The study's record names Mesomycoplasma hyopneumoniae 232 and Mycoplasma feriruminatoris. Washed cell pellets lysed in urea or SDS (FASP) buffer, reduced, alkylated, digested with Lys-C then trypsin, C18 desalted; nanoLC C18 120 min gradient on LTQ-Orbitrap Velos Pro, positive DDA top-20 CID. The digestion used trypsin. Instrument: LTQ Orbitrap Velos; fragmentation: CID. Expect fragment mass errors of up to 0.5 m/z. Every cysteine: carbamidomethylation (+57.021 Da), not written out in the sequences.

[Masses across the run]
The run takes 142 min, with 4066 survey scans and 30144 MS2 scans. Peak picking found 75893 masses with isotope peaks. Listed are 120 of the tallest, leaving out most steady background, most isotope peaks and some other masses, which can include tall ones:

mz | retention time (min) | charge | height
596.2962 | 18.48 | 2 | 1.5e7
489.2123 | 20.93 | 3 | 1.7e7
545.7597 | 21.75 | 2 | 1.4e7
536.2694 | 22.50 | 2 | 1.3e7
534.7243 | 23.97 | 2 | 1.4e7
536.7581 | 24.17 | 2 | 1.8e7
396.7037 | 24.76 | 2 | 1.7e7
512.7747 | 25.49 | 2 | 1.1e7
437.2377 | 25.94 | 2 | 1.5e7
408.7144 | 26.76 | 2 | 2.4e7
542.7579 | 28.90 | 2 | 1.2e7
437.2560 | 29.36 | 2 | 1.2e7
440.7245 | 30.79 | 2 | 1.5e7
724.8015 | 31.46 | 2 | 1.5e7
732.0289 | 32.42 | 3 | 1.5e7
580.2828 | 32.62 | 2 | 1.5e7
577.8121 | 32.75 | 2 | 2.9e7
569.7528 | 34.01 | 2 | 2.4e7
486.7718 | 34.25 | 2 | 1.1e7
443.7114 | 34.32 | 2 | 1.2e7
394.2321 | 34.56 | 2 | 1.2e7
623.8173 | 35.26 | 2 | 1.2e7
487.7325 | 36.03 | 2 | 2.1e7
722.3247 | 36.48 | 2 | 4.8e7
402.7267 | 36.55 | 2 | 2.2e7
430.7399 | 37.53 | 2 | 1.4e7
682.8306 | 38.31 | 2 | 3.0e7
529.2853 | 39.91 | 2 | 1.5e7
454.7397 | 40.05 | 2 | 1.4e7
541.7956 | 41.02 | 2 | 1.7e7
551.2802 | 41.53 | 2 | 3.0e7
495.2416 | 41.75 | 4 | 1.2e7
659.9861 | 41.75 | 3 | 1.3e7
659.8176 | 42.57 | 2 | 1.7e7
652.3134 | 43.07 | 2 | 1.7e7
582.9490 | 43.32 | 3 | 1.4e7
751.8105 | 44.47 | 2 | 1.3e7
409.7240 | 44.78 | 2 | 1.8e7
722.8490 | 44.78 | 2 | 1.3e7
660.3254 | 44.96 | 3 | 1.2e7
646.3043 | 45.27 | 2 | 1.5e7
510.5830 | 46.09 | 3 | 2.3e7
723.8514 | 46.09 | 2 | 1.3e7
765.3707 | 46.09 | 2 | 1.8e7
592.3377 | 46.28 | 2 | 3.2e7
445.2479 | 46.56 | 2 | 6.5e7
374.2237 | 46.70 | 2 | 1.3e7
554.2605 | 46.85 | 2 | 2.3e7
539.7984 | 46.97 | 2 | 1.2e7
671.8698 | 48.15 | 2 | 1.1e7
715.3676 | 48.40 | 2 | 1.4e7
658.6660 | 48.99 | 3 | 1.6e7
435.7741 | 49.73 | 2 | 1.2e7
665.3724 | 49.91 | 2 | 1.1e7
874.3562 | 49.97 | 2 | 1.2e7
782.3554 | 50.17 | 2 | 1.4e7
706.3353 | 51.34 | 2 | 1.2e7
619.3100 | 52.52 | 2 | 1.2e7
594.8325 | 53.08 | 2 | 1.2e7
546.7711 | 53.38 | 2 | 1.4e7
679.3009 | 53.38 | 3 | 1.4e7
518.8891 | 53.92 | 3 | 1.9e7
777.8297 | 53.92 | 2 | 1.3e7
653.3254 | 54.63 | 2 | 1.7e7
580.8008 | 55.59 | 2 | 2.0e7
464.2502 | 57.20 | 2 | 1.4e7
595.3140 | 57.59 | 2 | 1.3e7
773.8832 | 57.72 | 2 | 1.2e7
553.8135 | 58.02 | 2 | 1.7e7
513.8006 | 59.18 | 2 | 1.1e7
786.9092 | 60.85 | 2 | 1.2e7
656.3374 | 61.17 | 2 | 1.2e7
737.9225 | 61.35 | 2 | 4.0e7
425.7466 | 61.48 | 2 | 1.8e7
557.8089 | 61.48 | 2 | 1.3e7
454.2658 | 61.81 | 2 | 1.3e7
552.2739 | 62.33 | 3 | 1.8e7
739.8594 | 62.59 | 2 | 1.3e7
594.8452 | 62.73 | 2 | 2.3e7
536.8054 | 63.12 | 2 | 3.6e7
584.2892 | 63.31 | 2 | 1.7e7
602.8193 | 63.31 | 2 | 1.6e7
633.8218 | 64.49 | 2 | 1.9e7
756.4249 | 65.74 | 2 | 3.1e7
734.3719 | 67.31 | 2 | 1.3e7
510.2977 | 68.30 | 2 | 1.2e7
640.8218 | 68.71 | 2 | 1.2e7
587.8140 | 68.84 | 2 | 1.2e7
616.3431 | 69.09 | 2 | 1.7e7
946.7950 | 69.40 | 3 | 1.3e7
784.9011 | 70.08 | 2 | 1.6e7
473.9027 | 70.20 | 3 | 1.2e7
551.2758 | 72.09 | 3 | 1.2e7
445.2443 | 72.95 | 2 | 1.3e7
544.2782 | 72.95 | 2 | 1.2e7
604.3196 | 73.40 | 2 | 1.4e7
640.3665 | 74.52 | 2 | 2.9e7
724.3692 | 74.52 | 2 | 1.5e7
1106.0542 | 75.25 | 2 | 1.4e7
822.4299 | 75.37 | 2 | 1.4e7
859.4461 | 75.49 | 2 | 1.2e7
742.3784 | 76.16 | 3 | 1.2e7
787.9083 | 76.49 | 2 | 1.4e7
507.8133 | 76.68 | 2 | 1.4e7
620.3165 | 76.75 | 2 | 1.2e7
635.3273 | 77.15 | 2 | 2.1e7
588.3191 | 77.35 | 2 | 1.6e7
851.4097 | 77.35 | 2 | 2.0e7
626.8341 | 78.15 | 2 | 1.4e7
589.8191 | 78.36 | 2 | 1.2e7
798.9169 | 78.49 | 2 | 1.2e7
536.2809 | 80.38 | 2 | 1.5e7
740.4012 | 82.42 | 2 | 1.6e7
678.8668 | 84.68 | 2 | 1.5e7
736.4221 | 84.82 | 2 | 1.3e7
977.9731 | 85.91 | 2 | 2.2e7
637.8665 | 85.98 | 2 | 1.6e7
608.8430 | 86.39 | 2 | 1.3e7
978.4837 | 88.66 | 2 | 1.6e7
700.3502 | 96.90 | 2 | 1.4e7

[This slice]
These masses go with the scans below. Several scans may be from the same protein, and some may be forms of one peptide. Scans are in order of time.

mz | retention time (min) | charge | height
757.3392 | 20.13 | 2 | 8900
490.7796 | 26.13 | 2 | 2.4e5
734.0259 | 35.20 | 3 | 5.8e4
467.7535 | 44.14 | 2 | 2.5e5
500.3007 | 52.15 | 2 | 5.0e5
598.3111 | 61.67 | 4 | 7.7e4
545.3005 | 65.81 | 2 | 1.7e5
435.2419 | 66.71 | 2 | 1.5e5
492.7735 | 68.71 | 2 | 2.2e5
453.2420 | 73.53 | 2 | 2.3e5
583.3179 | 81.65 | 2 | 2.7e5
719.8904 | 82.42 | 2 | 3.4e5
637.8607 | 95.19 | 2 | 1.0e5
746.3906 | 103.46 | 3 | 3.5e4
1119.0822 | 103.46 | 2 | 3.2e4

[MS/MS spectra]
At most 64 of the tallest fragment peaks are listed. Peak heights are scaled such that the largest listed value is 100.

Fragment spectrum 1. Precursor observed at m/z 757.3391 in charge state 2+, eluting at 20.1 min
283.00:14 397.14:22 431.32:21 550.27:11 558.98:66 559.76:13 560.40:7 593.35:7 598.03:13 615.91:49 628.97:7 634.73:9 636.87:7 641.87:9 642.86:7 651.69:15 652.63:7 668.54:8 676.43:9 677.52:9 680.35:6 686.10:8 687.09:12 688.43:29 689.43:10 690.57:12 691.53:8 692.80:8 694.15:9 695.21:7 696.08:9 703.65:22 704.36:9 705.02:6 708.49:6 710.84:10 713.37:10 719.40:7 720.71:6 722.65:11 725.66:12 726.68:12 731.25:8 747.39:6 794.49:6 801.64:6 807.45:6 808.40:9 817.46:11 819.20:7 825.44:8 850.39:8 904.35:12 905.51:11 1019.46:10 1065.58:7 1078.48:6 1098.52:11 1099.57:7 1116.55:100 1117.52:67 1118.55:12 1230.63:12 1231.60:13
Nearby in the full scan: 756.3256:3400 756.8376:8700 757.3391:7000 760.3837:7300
Top candidate: unassigned

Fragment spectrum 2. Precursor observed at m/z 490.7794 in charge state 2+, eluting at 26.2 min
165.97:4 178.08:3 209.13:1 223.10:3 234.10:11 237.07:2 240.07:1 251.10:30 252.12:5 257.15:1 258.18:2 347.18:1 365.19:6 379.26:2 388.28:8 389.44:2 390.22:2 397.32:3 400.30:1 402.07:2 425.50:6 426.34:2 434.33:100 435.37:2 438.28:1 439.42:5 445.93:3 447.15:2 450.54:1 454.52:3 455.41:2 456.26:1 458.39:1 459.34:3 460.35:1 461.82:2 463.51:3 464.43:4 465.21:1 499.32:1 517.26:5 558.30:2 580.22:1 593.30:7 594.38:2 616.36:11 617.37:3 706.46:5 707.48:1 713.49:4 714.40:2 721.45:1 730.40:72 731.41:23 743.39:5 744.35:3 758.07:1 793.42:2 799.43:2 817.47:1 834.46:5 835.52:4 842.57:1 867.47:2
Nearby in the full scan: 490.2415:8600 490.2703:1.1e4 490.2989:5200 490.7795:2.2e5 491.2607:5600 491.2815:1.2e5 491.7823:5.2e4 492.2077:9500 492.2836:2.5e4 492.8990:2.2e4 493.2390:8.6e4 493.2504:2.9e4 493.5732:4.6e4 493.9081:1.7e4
Top candidate: IHNVELQK, 0.99
Protein: Aspartate--tRNA ligase (aspS, Q601R4, Mesomycoplasma hyopneumoniae)
Fragment ions:
y3 388.28
y4 517.26
y5 616.36
y6 730.40
y7 867.47
y7^2 434.33
b2 251.10
b3 365.19
b5 593.30
b6 706.46
b7 834.46
b2-NH3 234.10
a2 223.10
y3+i 389.44
b5+i 594.38
y5+i 617.37
b6+i 707.48
y6+i 731.41
b7+i 835.52

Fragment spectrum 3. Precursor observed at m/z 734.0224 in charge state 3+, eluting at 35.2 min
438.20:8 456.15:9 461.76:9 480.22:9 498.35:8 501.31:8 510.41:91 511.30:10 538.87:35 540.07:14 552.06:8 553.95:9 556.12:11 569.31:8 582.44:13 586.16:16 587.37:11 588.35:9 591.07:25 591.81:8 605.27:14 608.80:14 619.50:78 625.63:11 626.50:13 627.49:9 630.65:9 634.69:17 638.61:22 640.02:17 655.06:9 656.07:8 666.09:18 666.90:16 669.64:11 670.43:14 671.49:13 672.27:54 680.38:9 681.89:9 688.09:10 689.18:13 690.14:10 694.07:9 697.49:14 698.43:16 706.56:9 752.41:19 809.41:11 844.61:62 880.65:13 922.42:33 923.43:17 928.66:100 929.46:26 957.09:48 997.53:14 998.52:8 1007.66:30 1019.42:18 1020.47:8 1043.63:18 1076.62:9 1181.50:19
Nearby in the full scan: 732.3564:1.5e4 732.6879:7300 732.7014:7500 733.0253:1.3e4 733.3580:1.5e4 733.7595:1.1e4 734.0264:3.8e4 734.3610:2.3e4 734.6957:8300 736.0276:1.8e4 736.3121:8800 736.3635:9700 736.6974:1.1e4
Top candidate: none found

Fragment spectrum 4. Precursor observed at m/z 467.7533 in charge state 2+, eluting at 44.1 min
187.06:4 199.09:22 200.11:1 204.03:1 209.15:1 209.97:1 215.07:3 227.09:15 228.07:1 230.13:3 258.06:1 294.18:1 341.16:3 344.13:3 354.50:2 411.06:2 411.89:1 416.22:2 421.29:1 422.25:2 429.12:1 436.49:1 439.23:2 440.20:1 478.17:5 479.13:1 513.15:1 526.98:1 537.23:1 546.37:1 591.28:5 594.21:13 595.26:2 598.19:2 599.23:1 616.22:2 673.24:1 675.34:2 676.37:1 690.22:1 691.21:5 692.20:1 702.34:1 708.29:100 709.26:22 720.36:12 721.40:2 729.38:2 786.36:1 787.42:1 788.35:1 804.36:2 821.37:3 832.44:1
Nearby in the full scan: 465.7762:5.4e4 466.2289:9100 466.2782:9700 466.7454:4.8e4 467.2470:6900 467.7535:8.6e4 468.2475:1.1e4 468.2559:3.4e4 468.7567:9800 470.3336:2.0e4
Top candidate: LINGDQFK, 0.99
Protein: Aspartate--tRNA ligase (aspS, Q601R4, Mesomycoplasma hyopneumoniae)
Fragment ions:
y3 422.25
y5 594.21
y6 708.29
y7 821.37
b2 227.09
b3 341.16
y6-NH3 691.21
a2 199.09
y5+i 595.26
y6-NH3+i 692.20
y6+i 709.26

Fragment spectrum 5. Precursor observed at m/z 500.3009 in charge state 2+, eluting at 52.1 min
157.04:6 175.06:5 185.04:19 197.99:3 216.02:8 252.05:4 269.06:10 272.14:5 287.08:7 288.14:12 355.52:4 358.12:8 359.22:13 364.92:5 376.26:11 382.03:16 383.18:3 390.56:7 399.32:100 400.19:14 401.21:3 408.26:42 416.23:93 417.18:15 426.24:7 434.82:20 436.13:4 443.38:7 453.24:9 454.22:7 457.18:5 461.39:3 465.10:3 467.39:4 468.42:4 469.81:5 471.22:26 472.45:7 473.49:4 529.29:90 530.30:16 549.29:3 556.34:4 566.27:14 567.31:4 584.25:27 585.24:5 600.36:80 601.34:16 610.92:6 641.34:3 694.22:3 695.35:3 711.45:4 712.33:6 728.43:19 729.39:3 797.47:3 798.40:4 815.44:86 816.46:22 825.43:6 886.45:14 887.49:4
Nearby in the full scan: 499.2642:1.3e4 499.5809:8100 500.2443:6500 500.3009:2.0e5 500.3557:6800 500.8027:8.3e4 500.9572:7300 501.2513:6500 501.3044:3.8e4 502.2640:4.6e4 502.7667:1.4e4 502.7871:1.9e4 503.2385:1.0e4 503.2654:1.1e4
Top candidate: IASQALGALR, 0.99
Protein: Aspartate--tRNA ligase (aspS, Q601R4, Mesomycoplasma hyopneumoniae)
Fragment ions:
y1 175.06
y2 288.14
y3 359.22
y4 416.23
y5 529.29
y6 600.36
y7 728.43
y8 815.44
y8^2 408.26
y9 886.45
b2 185.04
b3 272.14
b4 400.19
b5 471.22
b6 584.25
b7 641.34
b8 712.33
b9 825.43
y7-NH3 711.45
y8-NH3 798.40
y9-H2O^2 434.82
b5-H2O 453.24
b6-H2O 566.27
a6 556.34
b4+i 401.21
y4+i 417.18
y5+i 530.30
b6+i 585.24
y6+i 601.34
y7+i 729.39
y8+i 816.46
y9+i 887.49

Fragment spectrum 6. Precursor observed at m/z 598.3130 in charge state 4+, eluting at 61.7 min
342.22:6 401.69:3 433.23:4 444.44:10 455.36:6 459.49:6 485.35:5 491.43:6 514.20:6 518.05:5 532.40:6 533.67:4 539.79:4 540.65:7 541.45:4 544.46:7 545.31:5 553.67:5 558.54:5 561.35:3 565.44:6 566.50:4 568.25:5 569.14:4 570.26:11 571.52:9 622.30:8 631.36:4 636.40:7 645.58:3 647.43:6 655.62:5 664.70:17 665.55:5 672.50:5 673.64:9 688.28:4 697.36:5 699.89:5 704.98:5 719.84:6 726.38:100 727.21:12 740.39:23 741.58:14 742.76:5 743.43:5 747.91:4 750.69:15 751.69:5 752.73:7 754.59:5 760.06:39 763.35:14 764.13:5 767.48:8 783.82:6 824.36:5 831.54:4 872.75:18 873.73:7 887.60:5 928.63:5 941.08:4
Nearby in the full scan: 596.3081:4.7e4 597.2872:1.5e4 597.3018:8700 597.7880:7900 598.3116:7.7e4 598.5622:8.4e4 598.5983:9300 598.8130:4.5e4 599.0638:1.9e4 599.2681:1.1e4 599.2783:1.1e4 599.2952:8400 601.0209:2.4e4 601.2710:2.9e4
Top candidate: LTSAHHPFTAPTLESQQFLHK, 0.99
Protein: Aspartate--tRNA ligase (aspS, Q601R4, Mesomycoplasma hyopneumoniae)
Fragment ions:
y4 544.46
y5 672.50
y7 887.60
y7^2 444.44
y11^2 664.70
y13^2 750.69
y15^2 872.75
y17^3 673.64
y20^3 760.06
b6 647.43
y19^3 or b7-H2O 726.38

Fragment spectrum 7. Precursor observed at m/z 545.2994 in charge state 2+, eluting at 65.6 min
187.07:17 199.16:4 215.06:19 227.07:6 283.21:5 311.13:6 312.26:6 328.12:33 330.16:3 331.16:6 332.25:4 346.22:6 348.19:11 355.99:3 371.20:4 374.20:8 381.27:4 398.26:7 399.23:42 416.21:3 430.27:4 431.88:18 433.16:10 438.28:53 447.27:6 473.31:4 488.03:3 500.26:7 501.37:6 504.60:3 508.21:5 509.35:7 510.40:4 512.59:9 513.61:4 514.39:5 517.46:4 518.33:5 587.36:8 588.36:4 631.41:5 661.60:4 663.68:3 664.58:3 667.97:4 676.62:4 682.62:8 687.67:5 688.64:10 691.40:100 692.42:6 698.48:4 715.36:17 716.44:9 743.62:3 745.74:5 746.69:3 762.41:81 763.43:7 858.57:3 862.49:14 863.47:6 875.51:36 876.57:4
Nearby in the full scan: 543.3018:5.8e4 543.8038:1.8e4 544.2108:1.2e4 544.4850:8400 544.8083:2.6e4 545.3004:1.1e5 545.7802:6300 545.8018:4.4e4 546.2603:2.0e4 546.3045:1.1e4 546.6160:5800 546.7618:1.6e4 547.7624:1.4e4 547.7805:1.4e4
Top candidate: DVIAFPVNSK, 0.90
Protein: Aspartate--tRNA ligase (aspS, Q601R4, Mesomycoplasma hyopneumoniae)
Fragment ions:
y3 348.19
y4 447.27
y6 691.40
y7 762.41
y8 875.51
y8^2 438.28
b2 215.06
b3 328.12
b4 399.23
y3-H2O 330.16
y3-NH3 331.16
y4-NH3 430.27
b4-H2O 381.27
a2 187.07
a4 371.20
a5 518.33
y6+i 692.42
y7+i 763.43
y8+i 876.57

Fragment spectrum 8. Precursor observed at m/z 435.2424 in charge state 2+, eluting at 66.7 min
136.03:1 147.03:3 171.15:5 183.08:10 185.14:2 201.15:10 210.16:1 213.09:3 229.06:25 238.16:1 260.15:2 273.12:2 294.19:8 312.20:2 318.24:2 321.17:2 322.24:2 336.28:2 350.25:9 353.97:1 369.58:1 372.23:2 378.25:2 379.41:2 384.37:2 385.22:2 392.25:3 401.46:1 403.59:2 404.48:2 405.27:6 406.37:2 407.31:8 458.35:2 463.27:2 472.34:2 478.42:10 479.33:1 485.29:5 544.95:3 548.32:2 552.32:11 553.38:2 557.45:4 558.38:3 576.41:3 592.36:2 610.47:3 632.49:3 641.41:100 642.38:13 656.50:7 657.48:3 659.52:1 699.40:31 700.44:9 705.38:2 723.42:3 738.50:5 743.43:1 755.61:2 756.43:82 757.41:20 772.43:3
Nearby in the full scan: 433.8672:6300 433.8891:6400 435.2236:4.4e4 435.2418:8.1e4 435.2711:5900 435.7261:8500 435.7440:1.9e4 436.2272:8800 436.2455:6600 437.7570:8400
Top candidate: IDYAFIK, 0.95
Protein: DUF3899 domain-containing protein (mhp184, Q601L8, Mesomycoplasma hyopneumoniae)
Fragment ions:
y1 147.03
y2 260.15
y3 407.31
y4 478.42
y5 641.41
y6 756.43
b2 229.06
b3 392.25
b4 463.27
b5 610.47
b6 723.42
y6-H2O 738.50
b5-H2O 592.36
a2 201.15
y4+i 479.33
y5+i 642.38
y6+i 757.41

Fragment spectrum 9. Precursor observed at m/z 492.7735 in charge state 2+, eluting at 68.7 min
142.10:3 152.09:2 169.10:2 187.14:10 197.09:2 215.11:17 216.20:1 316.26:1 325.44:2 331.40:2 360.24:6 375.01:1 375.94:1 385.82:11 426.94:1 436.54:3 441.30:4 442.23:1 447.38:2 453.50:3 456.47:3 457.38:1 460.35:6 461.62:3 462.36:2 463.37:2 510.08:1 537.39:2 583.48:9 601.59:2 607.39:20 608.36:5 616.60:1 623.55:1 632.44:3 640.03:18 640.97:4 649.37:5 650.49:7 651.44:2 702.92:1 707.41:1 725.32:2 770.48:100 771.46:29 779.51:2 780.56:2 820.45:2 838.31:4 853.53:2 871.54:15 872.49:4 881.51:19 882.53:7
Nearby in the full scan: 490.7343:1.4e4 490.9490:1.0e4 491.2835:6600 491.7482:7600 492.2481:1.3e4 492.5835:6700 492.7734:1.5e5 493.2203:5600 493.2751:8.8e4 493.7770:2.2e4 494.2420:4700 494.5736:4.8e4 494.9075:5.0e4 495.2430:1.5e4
Top candidate: LTYFEAIK, 0.99
Protein: Aspartate--tRNA ligase (aspS, Q601R4, Mesomycoplasma hyopneumoniae)
Fragment ions:
y3 331.40
y4 460.35
y5 607.39
y6 770.48
y6^2 385.82
y7 871.54
b2 215.11
b2-H2O 197.09
b3-H2O 360.24
b7-H2O 820.45
a2 187.14
y5+i 608.36
y6+i 771.46
y7+i 872.49

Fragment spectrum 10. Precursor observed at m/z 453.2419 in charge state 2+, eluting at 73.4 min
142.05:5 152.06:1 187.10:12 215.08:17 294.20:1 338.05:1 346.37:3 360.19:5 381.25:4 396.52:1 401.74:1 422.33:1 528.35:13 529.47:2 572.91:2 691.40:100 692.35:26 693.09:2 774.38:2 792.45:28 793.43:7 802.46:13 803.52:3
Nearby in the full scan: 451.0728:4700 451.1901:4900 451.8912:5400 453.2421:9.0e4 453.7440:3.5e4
Top candidate: ITYFSFK, 0.99
Protein: Aspartate--tRNA ligase (aspS, Q601R4, Mesomycoplasma hyopneumoniae)
Fragment ions:
y2 294.20
y3 381.25
y4 528.35
y5 691.40
y5^2 346.37
y6 792.45
b2 215.08
y6-H2O 774.38
b3-H2O 360.19
a2 187.10
y4+i 529.47
y5+i 692.35
y6+i 793.43

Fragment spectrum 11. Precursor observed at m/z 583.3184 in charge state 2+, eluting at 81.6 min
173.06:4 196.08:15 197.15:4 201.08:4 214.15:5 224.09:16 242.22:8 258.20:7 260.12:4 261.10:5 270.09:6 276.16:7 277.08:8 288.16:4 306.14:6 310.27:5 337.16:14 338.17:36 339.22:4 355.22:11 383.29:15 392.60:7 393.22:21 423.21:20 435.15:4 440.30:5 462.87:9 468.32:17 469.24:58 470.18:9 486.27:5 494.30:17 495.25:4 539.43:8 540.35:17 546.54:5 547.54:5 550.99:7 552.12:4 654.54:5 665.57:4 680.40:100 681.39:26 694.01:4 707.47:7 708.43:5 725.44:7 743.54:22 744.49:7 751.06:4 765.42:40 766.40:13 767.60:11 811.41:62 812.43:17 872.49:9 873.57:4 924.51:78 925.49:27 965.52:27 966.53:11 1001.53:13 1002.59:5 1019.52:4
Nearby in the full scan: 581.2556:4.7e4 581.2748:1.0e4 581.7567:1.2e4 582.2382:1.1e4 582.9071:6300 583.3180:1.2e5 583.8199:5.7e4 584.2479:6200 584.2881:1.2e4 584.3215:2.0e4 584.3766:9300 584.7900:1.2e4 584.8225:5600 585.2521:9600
Top candidate: QLLMVSAFEK, 0.99
Protein: Aspartate--tRNA ligase (aspS, Q601R4, Mesomycoplasma hyopneumoniae)
Fragment ions:
y2 276.16
y3 423.21
y4 494.30
y6 680.40
y7 811.41
y8 924.51
y8^2 462.87
b2 242.22
b3 355.22
b4 486.27
b7 743.54
b9 1019.52
y2-H2O 258.20
b2-H2O 224.09
b3-H2O 337.16
b3-NH3 338.17
b4-H2O 468.32
b4-NH3 469.24
b7-H2O 725.44
b8-H2O 872.49
b9-H2O 1001.53
a2 214.15
b4-NH3+i 470.18
y4+i 495.25
y6+i 681.39
b7+i 744.49
y7+i 812.43
y8+i 925.49

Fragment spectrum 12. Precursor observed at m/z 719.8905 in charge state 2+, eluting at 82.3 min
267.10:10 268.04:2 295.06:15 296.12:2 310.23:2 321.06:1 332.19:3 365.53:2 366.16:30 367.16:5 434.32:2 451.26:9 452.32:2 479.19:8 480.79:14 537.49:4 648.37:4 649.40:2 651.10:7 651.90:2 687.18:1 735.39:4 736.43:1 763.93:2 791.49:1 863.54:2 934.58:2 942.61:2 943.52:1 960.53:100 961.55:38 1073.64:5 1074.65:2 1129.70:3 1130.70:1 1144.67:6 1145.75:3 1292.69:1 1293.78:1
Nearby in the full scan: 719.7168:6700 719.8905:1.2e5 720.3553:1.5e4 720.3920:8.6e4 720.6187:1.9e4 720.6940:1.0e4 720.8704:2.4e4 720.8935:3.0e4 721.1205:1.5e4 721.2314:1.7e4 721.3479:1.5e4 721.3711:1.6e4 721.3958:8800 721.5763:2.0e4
Top candidate: FFALPQSPQIYK, 0.99
Protein: Aspartate--tRNA ligase (aspS, Q601R4, Mesomycoplasma hyopneumoniae)
Fragment ions:
y2 310.23
y5 648.37
y6 735.39
y7 863.54
y8 960.53
y8^2 480.79
y9 1073.64
y9^2 537.49
y10 1144.67
b2 295.06
b3 366.16
b4 479.19
b7 791.49
b10 1129.70
b11 1292.69
a2 267.10
a4 451.26
b3+i 367.16
y5+i 649.40
y6+i 736.43
y8+i 961.55
y9+i 1074.65
b10+i 1130.70
y10+i 1145.75
b11+i 1293.78

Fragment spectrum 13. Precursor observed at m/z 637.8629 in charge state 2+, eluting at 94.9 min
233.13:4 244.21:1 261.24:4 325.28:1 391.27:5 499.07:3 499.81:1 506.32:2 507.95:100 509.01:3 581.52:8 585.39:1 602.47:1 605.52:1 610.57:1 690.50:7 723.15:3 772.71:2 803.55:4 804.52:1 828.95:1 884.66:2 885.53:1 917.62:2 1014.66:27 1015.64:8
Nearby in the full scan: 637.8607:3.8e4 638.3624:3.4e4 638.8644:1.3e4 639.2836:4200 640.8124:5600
Top candidate: IFPNLAIDFPK, 0.99
Protein: Aspartate--tRNA ligase (aspS, Q601R4, Mesomycoplasma hyopneumoniae)
Fragment ions:
y2 244.21
y3 391.27
y4 506.32
y6 690.50
y7 803.55
y9 1014.66
y9^2 507.95
y10^2 581.52
b2 261.24
b5 585.39
y9-H2O^2 499.07
a2 233.13
y7+i 804.52
y9+i 1015.64

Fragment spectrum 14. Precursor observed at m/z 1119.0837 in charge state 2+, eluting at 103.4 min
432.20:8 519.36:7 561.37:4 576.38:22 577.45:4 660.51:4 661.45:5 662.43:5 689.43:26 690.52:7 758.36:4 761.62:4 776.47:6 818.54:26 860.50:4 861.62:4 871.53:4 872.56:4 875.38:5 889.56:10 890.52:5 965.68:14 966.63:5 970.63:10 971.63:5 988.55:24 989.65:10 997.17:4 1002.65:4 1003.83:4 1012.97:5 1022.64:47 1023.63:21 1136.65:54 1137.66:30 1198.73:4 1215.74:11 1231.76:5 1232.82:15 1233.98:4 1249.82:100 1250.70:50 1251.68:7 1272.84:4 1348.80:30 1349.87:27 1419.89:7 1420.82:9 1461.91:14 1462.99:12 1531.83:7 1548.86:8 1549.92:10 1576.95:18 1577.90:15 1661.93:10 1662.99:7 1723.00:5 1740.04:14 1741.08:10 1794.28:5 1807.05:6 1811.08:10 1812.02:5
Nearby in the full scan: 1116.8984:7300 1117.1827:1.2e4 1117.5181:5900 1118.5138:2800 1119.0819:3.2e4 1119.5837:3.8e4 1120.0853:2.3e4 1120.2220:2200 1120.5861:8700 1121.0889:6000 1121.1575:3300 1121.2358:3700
Top candidate: VQAQAYDLVLNGFELGSGSIR, 0.99
Protein: Aspartate--tRNA ligase (aspS, Q601R4, Mesomycoplasma hyopneumoniae)
Fragment ions:
y4 432.20
y5 519.36
y6 576.38
y7 689.43
y8 818.54
y9 965.68
y10 1022.64
y11 1136.65
y12 1249.82
y13 1348.80
y14 1461.91
y15 1576.95
y16 1740.04
y17 1811.08
b6 661.45
b7 776.47
b8 889.56
b9 988.55
b11 1215.74
b12 1272.84
b13 1419.89
b14 1548.86
b15 1661.93
y12-H2O 1231.76
y12-NH3 1232.82
y16-NH3 1723.00
b7-H2O 758.36
b8-H2O 871.53
b8-NH3 872.56
b9-H2O 970.63
b11-NH3 1198.73
b14-NH3 1531.83
y6+i 577.45
y7+i 690.52
b8+i 890.52
y9+i 966.63
b9+i 989.65
y10+i 1023.63
y11+i 1137.66
y12-NH3+i 1233.98
y12+i 1250.70
y13+i 1349.87
y14+i 1462.99
y15+i 1577.90
b15+i 1662.99
y16+i 1741.08
y17+i 1812.02

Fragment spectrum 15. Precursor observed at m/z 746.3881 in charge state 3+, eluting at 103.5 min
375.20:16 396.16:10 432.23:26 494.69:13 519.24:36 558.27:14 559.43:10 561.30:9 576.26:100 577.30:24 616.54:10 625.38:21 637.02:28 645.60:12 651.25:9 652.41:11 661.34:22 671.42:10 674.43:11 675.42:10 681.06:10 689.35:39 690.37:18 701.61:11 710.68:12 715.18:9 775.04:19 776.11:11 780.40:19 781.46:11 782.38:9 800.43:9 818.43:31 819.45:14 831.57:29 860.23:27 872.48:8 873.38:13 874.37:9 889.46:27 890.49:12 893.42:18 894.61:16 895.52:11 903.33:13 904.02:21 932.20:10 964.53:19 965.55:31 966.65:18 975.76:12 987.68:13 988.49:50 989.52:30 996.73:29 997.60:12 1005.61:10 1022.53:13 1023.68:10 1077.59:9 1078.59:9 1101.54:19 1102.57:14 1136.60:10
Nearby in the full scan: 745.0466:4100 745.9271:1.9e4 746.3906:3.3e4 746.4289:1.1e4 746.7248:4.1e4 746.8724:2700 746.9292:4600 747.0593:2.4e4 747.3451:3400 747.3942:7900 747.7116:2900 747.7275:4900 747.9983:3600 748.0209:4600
The same neutral mass as scan 14, in a different charge state and at about the same time. Shared peaks include that scan's y4, y5, y6, y7, y8, y9, y10 and y11.
Top candidate: VQAQAYDLVLNGFELGSGSIR, 0.99
Protein: Aspartate--tRNA ligase (aspS, Q601R4, Mesomycoplasma hyopneumoniae)
Fragment ions:
y3 375.20
y4 432.23
y5 519.24
y6 576.26
y7 689.35
y8 818.43
y9 965.55
y10 1022.53
y11 1136.60
y12^2 625.38
y19^2 1005.61
b6 661.34
b8 889.46
b9 988.49
b10 1101.54
b12^2 637.02
b14^2 775.04
b15^2 831.57
b18^2 932.20
b19^2 975.76
y6-H2O 558.27
y8-H2O 800.43
y6+i 577.30
y7+i 690.37
y8+i 819.45
b8+i 890.49
y9+i 966.65
b9+i 989.52
y10+i 1023.68
b10+i 1102.57

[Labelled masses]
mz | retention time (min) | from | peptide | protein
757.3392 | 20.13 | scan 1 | not assigned | -
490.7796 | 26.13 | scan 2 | IHNVELQK | aspS
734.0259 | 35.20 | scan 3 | not assigned | -
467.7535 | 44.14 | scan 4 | LINGDQFK | aspS
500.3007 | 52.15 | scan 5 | IASQALGALR | aspS
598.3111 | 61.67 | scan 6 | LTSAHHPFTAPTLESQQFLHK | aspS
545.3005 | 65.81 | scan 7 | DVIAFPVNSK | aspS
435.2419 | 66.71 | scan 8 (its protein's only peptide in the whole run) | IDYAFIK | mhp184 (rests on one peptide)
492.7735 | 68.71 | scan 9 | LTYFEAIK | aspS
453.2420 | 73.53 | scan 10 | ITYFSFK | aspS
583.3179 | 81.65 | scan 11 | QLLMVSAFEK | aspS
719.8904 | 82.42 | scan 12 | FFALPQSPQIYK | aspS
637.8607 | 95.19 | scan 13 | IFPNLAIDFPK | aspS
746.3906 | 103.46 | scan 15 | VQAQAYDLVLNGFELGSGSIR | aspS
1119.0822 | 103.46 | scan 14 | VQAQAYDLVLNGFELGSGSIR | aspS

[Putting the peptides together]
- Scans 2, 4, 5, 6, 7, 9, 10, 11, 12, 13, 14 and 15: 11 peptides of Aspartate--tRNA ligase (aspS, Q601R4, Mesomycoplasma hyopneumoniae). These scans cover residues 181-202, 253-271, 343-349, 383-392, 401-408, 426-446, 451-479 and 532-541 of its 569 residues.